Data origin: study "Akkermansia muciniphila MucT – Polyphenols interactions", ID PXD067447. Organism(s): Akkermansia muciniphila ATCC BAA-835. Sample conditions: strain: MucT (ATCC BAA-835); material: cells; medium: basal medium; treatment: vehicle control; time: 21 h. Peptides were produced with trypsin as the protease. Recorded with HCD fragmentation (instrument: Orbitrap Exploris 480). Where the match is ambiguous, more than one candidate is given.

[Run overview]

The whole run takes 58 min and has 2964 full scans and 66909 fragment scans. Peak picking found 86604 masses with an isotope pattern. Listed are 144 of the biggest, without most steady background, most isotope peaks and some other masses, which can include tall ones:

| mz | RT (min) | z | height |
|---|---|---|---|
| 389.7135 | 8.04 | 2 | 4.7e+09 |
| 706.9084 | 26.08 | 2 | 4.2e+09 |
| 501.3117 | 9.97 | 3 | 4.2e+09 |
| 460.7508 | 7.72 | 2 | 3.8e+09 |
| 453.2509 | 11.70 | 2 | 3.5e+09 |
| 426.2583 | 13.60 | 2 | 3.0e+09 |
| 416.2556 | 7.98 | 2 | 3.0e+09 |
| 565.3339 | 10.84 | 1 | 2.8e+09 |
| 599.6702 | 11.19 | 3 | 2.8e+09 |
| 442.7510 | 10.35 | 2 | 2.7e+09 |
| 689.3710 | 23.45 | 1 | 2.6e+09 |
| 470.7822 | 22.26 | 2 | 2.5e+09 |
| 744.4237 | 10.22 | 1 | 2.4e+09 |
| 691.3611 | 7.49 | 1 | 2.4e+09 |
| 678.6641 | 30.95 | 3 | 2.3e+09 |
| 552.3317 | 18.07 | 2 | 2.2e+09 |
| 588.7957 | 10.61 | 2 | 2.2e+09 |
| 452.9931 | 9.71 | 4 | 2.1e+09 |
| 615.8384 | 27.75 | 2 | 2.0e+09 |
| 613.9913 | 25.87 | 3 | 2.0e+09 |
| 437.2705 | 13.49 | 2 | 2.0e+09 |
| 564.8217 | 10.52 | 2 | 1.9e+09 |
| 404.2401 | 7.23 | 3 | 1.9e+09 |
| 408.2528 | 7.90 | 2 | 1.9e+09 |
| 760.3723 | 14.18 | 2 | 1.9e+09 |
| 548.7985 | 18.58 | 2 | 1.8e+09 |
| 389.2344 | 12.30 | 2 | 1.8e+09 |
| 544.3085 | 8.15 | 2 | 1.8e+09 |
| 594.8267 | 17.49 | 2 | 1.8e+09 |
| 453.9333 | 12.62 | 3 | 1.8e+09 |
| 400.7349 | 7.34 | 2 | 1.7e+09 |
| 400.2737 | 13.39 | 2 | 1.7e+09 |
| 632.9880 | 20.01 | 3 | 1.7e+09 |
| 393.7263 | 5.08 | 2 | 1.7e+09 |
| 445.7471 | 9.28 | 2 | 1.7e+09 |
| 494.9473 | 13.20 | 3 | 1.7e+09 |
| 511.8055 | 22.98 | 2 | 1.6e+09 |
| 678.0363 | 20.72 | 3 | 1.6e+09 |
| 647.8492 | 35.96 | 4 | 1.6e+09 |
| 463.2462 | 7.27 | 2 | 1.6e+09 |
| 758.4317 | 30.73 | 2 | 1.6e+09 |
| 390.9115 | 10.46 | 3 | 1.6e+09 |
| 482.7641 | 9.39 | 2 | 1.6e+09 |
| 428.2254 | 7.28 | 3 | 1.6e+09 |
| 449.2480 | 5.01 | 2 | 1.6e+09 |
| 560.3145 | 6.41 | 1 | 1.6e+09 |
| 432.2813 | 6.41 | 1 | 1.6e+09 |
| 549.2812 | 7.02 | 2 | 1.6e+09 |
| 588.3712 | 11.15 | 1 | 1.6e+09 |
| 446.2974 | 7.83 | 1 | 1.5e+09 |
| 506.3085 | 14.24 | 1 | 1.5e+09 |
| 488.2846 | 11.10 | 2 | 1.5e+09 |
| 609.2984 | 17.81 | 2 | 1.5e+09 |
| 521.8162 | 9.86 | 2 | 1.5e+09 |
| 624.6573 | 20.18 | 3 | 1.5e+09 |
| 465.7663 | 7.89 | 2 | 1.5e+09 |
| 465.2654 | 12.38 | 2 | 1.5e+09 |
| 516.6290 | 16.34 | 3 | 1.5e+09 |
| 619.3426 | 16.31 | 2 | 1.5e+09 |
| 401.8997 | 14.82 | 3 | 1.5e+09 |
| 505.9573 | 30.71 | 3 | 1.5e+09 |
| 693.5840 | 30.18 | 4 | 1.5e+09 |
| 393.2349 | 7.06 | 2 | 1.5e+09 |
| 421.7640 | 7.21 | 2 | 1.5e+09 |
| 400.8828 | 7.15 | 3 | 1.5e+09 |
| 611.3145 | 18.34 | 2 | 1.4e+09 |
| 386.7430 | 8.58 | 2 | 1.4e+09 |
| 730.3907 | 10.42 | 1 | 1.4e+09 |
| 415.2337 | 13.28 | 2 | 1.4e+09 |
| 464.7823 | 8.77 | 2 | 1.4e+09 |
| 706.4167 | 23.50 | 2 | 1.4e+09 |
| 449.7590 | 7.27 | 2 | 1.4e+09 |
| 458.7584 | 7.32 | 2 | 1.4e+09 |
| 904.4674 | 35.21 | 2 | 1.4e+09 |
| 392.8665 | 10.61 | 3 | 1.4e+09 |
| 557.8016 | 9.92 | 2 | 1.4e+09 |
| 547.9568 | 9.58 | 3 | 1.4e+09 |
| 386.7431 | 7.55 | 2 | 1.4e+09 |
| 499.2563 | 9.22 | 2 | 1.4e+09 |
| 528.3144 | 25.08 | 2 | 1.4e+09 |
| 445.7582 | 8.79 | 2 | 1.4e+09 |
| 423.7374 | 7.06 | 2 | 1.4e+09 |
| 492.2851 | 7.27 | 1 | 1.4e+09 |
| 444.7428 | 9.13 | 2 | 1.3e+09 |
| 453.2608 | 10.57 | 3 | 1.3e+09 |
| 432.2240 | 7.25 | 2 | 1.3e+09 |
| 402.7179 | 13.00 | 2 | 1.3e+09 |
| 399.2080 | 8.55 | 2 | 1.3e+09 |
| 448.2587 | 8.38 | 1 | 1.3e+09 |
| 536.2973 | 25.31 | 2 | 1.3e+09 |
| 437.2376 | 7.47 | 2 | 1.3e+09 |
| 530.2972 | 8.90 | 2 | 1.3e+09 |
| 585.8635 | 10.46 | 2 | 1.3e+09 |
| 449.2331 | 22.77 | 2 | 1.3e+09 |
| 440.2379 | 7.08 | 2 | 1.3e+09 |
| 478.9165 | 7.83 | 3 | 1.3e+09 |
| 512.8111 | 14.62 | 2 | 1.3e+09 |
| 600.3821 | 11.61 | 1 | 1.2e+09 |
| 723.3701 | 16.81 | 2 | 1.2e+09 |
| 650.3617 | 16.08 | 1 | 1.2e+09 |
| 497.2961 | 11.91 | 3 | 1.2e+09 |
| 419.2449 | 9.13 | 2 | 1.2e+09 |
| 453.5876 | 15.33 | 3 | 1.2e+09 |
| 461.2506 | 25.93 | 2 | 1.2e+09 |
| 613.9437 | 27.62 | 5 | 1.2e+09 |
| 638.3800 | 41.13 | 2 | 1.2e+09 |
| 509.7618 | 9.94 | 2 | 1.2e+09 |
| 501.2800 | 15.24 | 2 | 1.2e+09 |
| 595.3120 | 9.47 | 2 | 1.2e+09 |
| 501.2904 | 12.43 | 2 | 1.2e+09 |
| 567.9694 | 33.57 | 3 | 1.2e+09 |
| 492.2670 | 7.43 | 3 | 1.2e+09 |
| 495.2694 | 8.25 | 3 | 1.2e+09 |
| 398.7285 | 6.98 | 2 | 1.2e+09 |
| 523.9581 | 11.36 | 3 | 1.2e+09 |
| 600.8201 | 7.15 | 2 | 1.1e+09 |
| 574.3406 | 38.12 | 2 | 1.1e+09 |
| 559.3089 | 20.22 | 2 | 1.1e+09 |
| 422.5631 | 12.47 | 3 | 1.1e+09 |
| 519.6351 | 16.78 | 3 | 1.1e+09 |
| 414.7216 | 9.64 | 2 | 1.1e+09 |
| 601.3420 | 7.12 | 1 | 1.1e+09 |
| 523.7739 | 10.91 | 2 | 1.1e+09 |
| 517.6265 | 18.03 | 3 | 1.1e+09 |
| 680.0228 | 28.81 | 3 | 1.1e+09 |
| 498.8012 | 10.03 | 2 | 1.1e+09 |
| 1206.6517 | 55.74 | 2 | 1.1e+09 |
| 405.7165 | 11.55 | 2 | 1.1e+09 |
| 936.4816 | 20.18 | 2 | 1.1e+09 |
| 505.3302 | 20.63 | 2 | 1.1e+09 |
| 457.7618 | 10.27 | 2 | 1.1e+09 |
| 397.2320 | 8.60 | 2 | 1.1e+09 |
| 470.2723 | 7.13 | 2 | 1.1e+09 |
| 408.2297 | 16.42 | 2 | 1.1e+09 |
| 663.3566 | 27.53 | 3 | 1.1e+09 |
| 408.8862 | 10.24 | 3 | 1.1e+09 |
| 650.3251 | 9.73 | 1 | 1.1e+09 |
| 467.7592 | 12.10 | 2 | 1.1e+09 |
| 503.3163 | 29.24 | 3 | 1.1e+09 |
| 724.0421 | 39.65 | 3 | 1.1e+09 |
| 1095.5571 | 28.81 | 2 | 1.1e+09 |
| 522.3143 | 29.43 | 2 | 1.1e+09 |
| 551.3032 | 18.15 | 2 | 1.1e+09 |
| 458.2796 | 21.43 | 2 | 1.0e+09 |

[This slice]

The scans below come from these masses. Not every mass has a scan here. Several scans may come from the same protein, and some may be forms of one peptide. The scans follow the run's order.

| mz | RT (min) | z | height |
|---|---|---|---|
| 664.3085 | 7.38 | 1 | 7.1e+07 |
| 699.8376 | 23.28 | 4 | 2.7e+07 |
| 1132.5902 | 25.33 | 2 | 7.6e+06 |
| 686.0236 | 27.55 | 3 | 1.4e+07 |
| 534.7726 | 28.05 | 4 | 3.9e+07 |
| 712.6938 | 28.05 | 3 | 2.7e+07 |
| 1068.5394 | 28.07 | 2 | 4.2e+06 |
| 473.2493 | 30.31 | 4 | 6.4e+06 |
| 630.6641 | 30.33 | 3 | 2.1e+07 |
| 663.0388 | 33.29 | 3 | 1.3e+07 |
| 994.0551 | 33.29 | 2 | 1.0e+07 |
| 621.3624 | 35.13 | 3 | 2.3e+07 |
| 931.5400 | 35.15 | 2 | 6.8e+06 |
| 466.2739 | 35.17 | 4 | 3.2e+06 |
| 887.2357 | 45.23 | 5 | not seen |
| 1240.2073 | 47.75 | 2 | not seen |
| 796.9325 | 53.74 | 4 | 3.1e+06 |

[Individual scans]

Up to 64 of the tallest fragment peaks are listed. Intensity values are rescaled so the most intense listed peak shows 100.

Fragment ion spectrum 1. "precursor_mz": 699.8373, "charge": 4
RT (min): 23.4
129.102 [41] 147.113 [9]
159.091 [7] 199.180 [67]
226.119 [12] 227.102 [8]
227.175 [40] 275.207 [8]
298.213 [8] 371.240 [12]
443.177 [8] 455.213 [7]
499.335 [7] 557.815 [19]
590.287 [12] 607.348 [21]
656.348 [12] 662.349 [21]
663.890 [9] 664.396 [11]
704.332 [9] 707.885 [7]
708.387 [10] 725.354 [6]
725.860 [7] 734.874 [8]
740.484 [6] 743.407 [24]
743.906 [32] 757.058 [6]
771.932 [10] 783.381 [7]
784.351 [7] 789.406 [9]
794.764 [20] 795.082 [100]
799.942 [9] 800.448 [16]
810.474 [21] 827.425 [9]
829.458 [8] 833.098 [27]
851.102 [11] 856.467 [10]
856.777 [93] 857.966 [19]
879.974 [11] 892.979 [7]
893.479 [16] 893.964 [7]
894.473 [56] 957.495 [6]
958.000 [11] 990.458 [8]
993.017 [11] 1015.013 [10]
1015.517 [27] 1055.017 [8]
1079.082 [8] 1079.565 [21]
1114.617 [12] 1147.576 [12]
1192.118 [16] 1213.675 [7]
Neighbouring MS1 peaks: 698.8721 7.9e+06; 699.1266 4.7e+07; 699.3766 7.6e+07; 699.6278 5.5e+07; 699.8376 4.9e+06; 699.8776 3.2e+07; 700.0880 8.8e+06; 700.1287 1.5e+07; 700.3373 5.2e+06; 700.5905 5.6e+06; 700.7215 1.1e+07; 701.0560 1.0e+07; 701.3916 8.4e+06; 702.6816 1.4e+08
Annotation: none made
Top hit: no confident match

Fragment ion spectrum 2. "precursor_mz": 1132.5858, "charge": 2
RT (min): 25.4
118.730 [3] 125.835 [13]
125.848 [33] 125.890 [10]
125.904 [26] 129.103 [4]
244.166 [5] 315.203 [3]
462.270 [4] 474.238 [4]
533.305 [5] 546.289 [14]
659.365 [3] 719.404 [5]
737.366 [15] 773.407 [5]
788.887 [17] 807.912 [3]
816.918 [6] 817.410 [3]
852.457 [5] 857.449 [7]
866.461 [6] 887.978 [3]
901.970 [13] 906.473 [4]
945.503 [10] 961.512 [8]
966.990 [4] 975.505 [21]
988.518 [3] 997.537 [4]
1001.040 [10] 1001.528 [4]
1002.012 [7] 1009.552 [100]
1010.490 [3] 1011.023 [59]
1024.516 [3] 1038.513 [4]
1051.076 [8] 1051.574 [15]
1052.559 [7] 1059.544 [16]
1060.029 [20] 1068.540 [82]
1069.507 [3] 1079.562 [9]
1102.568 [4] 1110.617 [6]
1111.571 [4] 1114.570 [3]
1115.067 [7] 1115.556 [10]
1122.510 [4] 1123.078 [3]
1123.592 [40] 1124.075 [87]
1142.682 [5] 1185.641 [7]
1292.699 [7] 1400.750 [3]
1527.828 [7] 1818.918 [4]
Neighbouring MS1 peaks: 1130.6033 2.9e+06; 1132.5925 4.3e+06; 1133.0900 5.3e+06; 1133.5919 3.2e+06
Annotation: 1009.552 = y_16(2+) | 1124.075 = p-NH3(2+) | 1123.592 = p-H2O(2+) | 1059.544 = b_17(2+) | 1001.040 = y_16-NH3(2+) | 852.457 = y_13(2+) | 1142.682 = y_9 | 129.103 = y_1-H2O | 1122.510 = b_9 | 462.270 = int. YLKG | 1400.750 = y_11
Top hit: MDLSNFREEYLKGQLHRK (high, 90%)

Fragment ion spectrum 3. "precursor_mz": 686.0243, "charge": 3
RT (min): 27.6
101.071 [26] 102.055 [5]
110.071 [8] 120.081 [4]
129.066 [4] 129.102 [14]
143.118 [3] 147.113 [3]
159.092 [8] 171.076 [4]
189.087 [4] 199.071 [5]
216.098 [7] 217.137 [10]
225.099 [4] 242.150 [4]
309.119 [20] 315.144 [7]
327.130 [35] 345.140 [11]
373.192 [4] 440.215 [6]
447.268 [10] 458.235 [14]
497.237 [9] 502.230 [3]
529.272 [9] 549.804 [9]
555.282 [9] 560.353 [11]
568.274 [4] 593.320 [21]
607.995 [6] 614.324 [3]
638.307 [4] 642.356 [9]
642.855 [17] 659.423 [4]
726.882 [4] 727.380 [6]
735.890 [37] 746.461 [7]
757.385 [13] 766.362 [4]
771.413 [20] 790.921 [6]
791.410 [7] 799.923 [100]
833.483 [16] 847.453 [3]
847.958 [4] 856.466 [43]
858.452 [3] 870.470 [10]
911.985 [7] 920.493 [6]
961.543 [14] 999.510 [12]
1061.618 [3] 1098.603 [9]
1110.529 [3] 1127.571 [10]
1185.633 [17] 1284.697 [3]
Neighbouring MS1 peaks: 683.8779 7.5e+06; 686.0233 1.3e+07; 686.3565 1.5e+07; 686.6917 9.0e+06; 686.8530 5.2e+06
Annotation: 799.923 = y_15(2+) | 856.466 = y_16(2+) | 735.890 = y_13(2+) | 327.130 = b_3-H2O | 101.071 = imm. Q | 593.320 = y_11(2+) | 771.413 = y_14(2+) | 642.855 = y_12(2+) | 1185.633 = y_11 | 833.483 = y_8 | 129.102 = y_1-H2O | 961.543 = y_9 | 345.140 = b_3 | 560.353 = y_5 | 447.268 = y_4 | 549.804 = y_10(2+) | 497.237 = b_5-H2O | 1098.603 = y_10 | 159.092 = imm. W | 110.071 = imm. H | 911.985 = y_17-NH3(2+) | 216.098 = int. SQ | 315.144 = int. GAW | 791.410 = y_15-NH3(2+) | 790.921 = y_15-H2O(2+) | 727.380 = y_13-NH3(2+) | 920.493 = y_17(2+) | 440.215 = b_4-H2O | 199.071 = b_2-H2O | 102.055 = a_1 | 659.423 = y_6 | 242.150 = int. QL | 129.066 = int. GA | 568.274 = b_6-H2O | 847.958 = y_16-NH3(2+) | 225.099 = int. SH | 726.882 = y_13-H2O(2+) | 189.087 = a_2 | 847.453 = y_16-H2O(2+) | 1284.697 = y_12 | 147.113 = y_1
Top hit: ESQLGAWVSHQSSVISGRK (very high, 99%)

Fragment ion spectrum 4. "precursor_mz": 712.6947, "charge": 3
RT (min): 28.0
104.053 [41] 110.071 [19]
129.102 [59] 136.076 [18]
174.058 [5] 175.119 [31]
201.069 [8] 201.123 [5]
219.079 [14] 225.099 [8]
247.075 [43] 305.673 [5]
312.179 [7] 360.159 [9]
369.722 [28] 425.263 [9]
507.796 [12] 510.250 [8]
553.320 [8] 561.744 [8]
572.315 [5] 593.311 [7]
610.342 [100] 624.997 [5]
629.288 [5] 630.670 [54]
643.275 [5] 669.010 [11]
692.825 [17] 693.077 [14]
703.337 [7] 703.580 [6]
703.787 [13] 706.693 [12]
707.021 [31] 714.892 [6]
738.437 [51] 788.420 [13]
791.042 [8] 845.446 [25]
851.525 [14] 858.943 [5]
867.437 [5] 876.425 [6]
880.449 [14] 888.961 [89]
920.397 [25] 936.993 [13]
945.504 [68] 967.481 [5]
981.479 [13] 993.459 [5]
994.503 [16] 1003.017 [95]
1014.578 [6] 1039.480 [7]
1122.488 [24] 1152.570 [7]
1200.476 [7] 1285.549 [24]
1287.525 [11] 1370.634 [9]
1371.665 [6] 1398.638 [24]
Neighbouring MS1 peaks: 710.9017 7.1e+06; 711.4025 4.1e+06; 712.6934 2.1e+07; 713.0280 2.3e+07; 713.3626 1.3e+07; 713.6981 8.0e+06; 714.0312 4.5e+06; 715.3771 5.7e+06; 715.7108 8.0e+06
Relative to scan 2, the neutral mass is about 128.09 Da lighter. Recurring here: scan 2's b_9. Shifted by that mass, divided by the ion's charge: scan 2's y_9 to 1014.578 (y_8 here), y_13(2+) to 788.420 (y_12(2+) here), y_16(2+) to 945.504 (y_15(2+) here).
Annotation: 610.342 = y_5 | 1003.017 = y_16(2+) | 888.961 = y_14(2+) | 945.504 = y_15(2+) | 630.670 = y_15(3+) | 738.437 = y_6 | 247.075 = b_2 | 104.053 = imm. M | 707.021 = p-NH3(3+) | 175.119 = y_1 | 369.722 = y_6(2+) | 845.446 = y_13(2+) | 1398.638 = b_11 | 1285.549 = b_10 | 1122.488 = b_9 | 110.071 = imm. H | 136.076 = imm. Y | 994.503 = y_16-NH3(2+) | 219.079 = a_2 | 851.525 = y_7 | 880.449 = y_14-NH3(2+) | 936.993 = y_15-NH3(2+) | 981.479 = b_16(2+) | 788.420 = y_12(2+) | 706.693 = p-H2O(3+) | 507.796 = y_8(2+) | 669.010 = y_16(3+) | 425.263 = y_3 | 1370.634 = a_11 | 360.159 = b_3 | 561.744 = b_9(2+) | 553.320 = y_4 | 312.179 = y_2 | 593.311 = y_5-NH3 | 1014.578 = y_8 | 714.892 = y_11(2+) | 643.275 = b_10(2+) | 572.315 = y_9(2+) | 305.673 = y_5(2+) | 201.123 = int. LS
Top hit: MDLSNFREEYLKGQLHR (very high, 99%)

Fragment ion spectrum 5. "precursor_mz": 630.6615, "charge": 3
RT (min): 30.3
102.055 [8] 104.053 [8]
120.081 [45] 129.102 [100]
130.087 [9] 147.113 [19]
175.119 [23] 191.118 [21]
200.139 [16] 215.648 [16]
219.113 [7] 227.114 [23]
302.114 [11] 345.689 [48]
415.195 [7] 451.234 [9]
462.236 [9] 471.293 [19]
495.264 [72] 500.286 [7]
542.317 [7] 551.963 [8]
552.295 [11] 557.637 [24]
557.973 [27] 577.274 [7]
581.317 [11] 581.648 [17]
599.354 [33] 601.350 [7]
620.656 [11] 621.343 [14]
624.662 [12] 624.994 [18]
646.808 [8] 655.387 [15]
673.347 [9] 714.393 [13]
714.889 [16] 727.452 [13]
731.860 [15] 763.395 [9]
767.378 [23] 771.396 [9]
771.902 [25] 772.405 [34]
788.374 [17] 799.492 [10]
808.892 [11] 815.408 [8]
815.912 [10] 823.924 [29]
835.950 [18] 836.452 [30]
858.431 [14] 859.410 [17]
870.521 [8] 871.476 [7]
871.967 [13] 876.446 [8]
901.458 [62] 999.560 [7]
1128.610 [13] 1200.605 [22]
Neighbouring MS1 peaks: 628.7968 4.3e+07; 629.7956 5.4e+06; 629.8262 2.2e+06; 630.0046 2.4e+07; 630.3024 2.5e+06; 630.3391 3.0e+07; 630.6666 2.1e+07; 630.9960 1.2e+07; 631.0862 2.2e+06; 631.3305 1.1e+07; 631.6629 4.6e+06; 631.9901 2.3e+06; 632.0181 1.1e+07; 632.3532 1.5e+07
Annotation: 495.264 = y_8(2+) | 901.458 = b_9 | 345.689 = y_5(2+) | 823.924 = y_15(2+) | 767.378 = y_14(2+) | 175.119 = y_1 | 227.114 = b_2-NH3 | 1200.605 = b_12 | 624.994 = p-H2O(3+) M+1 | 859.410 = y_7-NH3 | 788.374 = y_6-NH3 | 215.648 = y_3(2+) | 731.860 = y_13(2+) | 655.387 = b_7 | 858.431 = b_16(2+) | 624.662 = p-H2O(3+) | 808.892 = b_15(2+) | 815.912 = y_15-NH3(2+) M+1 | 673.347 = y_5-NH3 | 451.234 = b_9(2+) | 104.053 = imm. M | 646.808 = y_11(2+) | 815.408 = y_15-NH3(2+) | 102.055 = imm. E
Top hit: SRIAGLGMDLADMERVR (very high, 99%)

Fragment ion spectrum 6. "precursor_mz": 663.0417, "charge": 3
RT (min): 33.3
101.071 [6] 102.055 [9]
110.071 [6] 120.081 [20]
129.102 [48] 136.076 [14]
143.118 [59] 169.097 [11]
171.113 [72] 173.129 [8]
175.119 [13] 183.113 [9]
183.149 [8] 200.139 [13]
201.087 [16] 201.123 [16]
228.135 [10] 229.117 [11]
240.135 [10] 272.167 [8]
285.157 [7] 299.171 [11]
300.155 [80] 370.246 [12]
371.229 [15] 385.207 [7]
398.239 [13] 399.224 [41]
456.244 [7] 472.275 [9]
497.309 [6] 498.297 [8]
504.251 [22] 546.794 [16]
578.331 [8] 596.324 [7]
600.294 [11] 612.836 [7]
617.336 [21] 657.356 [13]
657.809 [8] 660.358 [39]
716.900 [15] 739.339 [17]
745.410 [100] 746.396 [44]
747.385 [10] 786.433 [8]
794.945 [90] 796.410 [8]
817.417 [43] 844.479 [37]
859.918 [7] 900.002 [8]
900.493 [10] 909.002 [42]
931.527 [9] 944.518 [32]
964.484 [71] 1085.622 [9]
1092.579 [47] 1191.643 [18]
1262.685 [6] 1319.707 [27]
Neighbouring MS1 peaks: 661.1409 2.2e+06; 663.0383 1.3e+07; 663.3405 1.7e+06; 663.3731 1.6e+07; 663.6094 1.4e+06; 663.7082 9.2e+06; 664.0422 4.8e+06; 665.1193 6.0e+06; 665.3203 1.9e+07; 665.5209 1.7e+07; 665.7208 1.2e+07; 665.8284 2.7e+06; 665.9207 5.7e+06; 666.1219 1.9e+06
Annotation: 745.410 = y_14(2+) | 794.945 = y_15(2+) | 300.155 = b_3 | 171.113 = b_2 | 964.484 = y_8 | 143.118 = a_2 | 1092.579 = y_9 | 817.417 = y_7 | 909.002 = y_17(2+) | 399.224 = b_4 | 660.358 = y_12(2+) | 844.479 = y_16(2+) | 944.518 = y_18(2+) | 1319.707 = y_12 | 504.251 = y_4 | 617.336 = y_5 | 120.081 = imm. F | 1191.643 = y_10 | 201.087 = int. AE | 201.123 = int. LS | 546.794 = y_9(2+) | 716.900 = y_13(2+) | 371.229 = a_4 | 175.119 = y_1 | 657.356 = p-NH3(3+) | 299.171 = int. GIGA | 229.117 = int. EV | 228.135 = int. GIG | 900.493 = y_17-NH3(2+) | 183.113 = int. LS-H2O | 102.055 = imm. E | 900.002 = y_17-H2O(2+) | 498.297 = b_5 | 786.433 = y_15-NH3(2+) | 173.129 = int. LS-CO | 596.324 = y_10(2+) | 385.207 = int. EVVG | 101.071 = imm. Q | 1262.685 = y_11
Top hit: VAEVVGIGAVKFAELSQNR (high, 90%)

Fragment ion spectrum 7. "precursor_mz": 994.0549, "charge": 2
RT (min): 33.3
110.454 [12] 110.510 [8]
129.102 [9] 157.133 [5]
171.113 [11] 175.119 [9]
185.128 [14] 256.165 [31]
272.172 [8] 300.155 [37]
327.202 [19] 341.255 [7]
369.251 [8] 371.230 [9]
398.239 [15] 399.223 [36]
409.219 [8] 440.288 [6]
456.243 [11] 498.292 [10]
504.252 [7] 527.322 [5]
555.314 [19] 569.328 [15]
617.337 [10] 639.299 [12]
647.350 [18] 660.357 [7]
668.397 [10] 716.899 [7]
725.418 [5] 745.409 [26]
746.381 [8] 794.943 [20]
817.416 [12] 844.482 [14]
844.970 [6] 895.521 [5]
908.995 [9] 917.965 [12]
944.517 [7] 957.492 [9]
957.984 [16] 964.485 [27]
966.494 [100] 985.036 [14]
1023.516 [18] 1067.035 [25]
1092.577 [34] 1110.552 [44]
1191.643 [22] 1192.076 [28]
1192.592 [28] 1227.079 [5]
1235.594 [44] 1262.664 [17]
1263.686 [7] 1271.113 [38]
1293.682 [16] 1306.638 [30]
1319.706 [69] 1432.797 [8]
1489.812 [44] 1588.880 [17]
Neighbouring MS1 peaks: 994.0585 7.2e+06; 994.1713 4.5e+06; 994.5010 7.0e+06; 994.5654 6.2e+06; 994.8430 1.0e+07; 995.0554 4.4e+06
Same neutral mass as scan 6, at another charge and at about the same time. Recurring here: scan 6's y_12, y_12(2+), y_13(2+), y_14(2+), y_15(2+), y_16(2+), y_17(2+) and y_18(2+).
Annotation: 1319.706 = y_12 | 1489.812 = y_14 | 300.155 = b_3 | 399.223 = b_4 | 1092.577 = y_9 | 964.485 = y_8 | 745.409 = y_14(2+) | 1191.643 = y_10 | 794.943 = y_15(2+) | 327.202 = int. VGIG | 555.314 = b_6 | 1588.880 = y_15 | 844.482 = y_16(2+) | 817.416 = y_7 | 171.113 = b_2 | 498.292 = b_5 | 668.397 = b_7 | 617.337 = y_5 | 908.995 = y_17(2+) | 371.230 = a_4 | 175.119 = y_1 | 1432.797 = y_13 | 746.381 = y_6 | 660.357 = y_12(2+) | 944.517 = y_18(2+) | 716.899 = y_13(2+) | 504.252 = y_4 | 725.418 = b_8 | 895.521 = b_10 | 527.322 = a_6
Top hit: VAEVVGIGAVKFAELSQNR (very high, 99%)
Looks chimeric with: IAALAASYSSNPPTEVDGVTVSGIRDFSR/3 at m/z 994.18, with 185.128 = b_2 | 256.165 = b_3 | 369.251 = b_4 | 409.219 = y_3 | 440.288 = b_5 | 1293.682 = y_12

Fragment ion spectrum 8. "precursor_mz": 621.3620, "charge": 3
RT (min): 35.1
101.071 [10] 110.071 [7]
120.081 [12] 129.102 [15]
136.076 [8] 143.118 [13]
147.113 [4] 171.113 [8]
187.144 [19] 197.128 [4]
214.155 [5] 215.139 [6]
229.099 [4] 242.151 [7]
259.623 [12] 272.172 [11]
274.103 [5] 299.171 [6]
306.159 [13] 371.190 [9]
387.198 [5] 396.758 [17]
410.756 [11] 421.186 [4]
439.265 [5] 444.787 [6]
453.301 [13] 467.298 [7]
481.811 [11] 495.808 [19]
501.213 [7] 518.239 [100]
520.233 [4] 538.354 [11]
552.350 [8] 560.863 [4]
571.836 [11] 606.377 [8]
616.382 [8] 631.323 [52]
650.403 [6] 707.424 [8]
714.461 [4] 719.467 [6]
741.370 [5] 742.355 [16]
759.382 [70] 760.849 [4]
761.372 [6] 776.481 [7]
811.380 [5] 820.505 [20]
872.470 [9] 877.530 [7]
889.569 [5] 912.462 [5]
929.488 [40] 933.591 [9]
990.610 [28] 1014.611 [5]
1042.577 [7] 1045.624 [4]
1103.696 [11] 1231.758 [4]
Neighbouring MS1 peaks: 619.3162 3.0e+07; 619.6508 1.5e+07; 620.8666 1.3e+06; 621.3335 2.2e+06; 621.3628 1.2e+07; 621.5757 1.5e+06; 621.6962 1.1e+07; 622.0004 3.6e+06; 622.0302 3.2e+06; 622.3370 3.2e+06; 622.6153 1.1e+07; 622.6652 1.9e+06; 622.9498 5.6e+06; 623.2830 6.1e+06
Annotation: 518.239 = y_4 | 759.382 = y_6 | 631.323 = y_5 | 929.488 = y_8 | 990.610 = b_10 | 820.505 = b_8 | 187.144 = a_2 | 495.808 = b_10(2+) | 742.355 = y_6-NH3 | 306.159 = y_2 | 143.118 = int. GL-CO | 259.623 = y_4(2+) | 410.756 = b_8(2+) | 1103.696 = b_11 | 101.071 = imm. Q | 933.591 = b_9 | 872.470 = y_7 | 371.190 = y_6-H2O(2+) | 616.382 = b_12(2+) | 707.424 = b_7 | 171.113 = int. GL | 552.350 = b_11(2+) | 467.298 = b_9(2+) | 501.213 = y_4-NH3 | 1042.577 = y_9 | 242.151 = int. IQ | 110.071 = imm. H | 215.139 = b_2 | 299.171 = int. GIQ | 650.403 = b_6 | 741.370 = y_6-H2O | 912.462 = y_8-NH3 | 214.155 = int. IQ-CO | 197.128 = b_2-H2O | 421.186 = y_3 | 1231.758 = b_12
Top hit: TLKHGLGLLGIQLPDRM (very high, 99%)

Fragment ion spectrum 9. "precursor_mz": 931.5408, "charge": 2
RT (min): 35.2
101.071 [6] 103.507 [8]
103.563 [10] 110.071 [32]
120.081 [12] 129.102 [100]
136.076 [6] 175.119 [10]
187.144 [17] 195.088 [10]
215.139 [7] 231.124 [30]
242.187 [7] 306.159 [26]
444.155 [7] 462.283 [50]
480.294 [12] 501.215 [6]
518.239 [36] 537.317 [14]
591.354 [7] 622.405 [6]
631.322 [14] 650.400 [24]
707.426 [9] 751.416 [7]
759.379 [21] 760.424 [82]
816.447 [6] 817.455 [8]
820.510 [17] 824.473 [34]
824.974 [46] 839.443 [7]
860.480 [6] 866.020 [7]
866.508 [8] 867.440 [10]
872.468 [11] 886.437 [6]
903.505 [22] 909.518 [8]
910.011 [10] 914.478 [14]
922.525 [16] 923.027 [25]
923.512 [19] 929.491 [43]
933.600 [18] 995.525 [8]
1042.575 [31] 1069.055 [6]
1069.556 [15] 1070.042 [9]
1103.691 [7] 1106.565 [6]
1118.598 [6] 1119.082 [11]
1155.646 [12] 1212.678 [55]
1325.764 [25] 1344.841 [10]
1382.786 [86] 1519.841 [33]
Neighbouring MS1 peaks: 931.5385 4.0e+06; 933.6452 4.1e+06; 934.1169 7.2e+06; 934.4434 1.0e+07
Same neutral mass as scan 8, at another charge and at about the same time. Recurring here: scan 8's b_11, y_2, y_4, y_5, y_6, y_7, y_8 and y_9.
Annotation: 1382.786 = y_13 | 760.424 = y_14(2+) | 1212.678 = y_11 | 462.283 = b_4-H2O | 824.974 = y_15(2+) M+1 | 929.491 = y_8 | 518.239 = y_4 | 824.473 = y_15(2+) | 1519.841 = y_14 | 110.071 = imm. H | 1042.575 = y_9 | 306.159 = y_2 | 923.027 = p-NH3(2+) | 1325.764 = y_12 | 650.400 = b_6 | 759.379 = y_6 | 933.600 = b_9 | 187.144 = a_2 | 820.510 = b_8 | 922.525 = p-H2O(2+) | 631.322 = y_5 | 537.317 = b_5 | 480.294 = b_4 | 1155.646 = y_10 | 872.468 = y_7 | 1344.841 = b_13 | 195.088 = int. HG | 707.426 = b_7 | 215.139 = b_2 | 1103.691 = b_11 | 751.416 = y_14-H2O(2+) | 242.187 = int. LK | 501.215 = y_4-NH3 | 101.071 = imm. Q | 622.405 = a_6
Top hit: TLKHGLGLLGIQLPDRM (very high, 99%)

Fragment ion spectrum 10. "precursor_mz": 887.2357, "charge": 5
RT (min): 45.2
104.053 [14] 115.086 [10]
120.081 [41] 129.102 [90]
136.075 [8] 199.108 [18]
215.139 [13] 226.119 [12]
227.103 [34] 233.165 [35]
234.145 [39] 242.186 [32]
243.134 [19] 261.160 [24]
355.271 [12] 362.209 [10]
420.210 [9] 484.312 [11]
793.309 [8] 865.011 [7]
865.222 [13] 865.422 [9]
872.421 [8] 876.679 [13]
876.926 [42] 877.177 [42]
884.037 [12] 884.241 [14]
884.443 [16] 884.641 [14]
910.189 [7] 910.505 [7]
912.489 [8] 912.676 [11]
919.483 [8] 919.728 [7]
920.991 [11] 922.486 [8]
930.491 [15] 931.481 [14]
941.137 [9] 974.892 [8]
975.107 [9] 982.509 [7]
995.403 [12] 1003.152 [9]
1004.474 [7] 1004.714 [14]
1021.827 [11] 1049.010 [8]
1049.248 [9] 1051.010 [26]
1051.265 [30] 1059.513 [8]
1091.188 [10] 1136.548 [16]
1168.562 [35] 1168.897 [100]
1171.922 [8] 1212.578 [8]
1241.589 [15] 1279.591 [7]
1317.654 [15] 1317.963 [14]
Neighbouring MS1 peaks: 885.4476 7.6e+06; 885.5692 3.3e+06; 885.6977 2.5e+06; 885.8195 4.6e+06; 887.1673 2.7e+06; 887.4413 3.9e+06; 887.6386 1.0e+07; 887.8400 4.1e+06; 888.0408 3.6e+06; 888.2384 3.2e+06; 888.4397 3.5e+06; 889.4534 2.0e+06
Annotation: none made
Top hit: not identified

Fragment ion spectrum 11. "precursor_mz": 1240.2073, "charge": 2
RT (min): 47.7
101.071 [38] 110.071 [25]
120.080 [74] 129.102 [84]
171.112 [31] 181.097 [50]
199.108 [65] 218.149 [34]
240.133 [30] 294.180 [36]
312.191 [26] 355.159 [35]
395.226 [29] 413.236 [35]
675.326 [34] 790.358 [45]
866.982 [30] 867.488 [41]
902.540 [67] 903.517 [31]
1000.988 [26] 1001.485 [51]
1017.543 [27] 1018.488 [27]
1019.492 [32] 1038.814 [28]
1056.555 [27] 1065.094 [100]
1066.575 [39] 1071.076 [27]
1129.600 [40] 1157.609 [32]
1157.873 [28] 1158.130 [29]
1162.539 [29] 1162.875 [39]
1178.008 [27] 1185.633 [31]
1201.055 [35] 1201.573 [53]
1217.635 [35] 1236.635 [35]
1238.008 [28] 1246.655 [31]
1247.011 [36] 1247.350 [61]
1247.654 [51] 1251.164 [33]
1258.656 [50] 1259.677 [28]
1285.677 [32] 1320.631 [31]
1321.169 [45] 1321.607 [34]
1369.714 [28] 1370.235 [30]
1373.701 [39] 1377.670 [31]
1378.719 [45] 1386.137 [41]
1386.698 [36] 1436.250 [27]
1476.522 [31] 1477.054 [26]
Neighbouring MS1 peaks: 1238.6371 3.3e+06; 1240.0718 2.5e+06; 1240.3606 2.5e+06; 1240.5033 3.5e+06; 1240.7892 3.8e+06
Annotation: none made
Top hit: no confident match

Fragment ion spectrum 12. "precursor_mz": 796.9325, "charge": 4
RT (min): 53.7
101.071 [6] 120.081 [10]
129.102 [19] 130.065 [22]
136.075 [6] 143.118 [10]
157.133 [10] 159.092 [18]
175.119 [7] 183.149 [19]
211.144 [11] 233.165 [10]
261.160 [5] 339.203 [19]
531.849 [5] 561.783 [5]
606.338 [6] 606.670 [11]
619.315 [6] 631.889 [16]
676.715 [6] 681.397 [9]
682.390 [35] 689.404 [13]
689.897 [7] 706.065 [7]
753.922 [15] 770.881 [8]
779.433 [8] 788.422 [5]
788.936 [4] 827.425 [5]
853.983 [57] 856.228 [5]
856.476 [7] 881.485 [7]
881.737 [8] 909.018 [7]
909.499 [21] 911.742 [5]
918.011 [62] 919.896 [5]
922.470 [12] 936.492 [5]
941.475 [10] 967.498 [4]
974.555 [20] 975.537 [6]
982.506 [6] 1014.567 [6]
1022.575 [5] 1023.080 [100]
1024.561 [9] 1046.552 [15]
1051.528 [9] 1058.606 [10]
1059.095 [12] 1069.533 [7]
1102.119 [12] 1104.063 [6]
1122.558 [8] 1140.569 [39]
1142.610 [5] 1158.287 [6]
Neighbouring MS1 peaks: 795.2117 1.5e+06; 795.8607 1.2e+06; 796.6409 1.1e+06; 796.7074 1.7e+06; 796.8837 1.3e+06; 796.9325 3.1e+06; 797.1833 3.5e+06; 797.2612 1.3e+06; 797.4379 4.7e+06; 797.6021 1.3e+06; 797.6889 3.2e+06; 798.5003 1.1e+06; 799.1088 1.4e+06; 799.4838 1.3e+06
Annotation: 1023.080 = y_18(2+) | 918.011 = y_16(2+) | 853.983 = y_15(2+) | 1140.569 = b_11 | 682.390 = y_18(3+) | 909.499 = y_16-NH3(2+) | 974.555 = y_17(2+) | 339.203 = b_3-H2O | 183.149 = int. PL-CO | 159.092 = imm. W | 631.889 = y_11(2+) | 753.922 = y_13(2+) | 689.404 = y_12(2+) | 1102.119 = y_20(2+) | 211.144 = int. PL | 1058.606 = y_19(2+) | 1051.528 = b_10-H2O | 681.397 = b_7 | 1122.558 = b_11-H2O | 1069.533 = b_10 | 175.119 = y_1 | 706.065 = y_19(3+) | 1014.567 = y_18-NH3(2+) | 101.071 = imm. Q | 982.506 = b_9 | 619.315 = b_12(2+) | 561.783 = b_11-H2O(2+) | 531.849 = y_9(2+)
Top hit: KLDGGPLDWSAPIQLSEDAEIHLARLLAR (high, 90%)

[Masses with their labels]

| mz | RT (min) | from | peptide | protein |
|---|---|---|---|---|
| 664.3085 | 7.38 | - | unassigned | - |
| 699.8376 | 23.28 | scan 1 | unassigned | - |
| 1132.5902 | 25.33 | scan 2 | MDLSNFREEYLKGQLHRK | Pyridoxamine 5'-phosphate oxidase (B2URK2) |
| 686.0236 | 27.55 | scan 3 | ESQLGAWVSHQSSVISGRK | Pyridoxamine 5'-phosphate oxidase (B2URK2) |
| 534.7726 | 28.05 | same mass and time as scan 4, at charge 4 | MDLSNFREEYLKGQLHR | Pyridoxamine 5'-phosphate oxidase (B2URK2) |
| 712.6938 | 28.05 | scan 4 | MDLSNFREEYLKGQLHR | Pyridoxamine 5'-phosphate oxidase (B2URK2) |
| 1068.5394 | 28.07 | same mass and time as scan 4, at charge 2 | MDLSNFREEYLKGQLHR | Pyridoxamine 5'-phosphate oxidase (B2URK2) |
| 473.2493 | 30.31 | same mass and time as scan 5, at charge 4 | SRIAGLGMDLADMERVR | acpS |
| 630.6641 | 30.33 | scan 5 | SRIAGLGMDLADMERVR | acpS |
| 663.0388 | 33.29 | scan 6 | VAEVVGIGAVKFAELSQNR | argS |
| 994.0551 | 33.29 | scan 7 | VAEVVGIGAVKFAELSQNR | argS |
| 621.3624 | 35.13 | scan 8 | TLKHGLGLLGIQLPDRM | argS |
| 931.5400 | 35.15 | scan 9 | TLKHGLGLLGIQLPDRM | argS |
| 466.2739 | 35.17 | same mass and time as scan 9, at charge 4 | TLKHGLGLLGIQLPDRM | argS |
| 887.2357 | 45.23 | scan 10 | unassigned | - |
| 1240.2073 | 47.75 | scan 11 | unassigned | - |
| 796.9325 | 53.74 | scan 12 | KLDGGPLDWSAPIQLSEDAEIHLARLLAR | argS |

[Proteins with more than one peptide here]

- Scans 2, 3 and 4: 3 peptides of Pyridoxamine 5'-phosphate oxidase (Amuc_1262, B2URK2). These scans cover residues 1-18 and 129-147 of its 212 residues.
- Scans 6, 7, 8, 9 and 12: 3 peptides of Arginine--tRNA ligase (argS, B2UPU8). These scans cover residues 430-448, 483-511 and 569-585 of its 585 residues.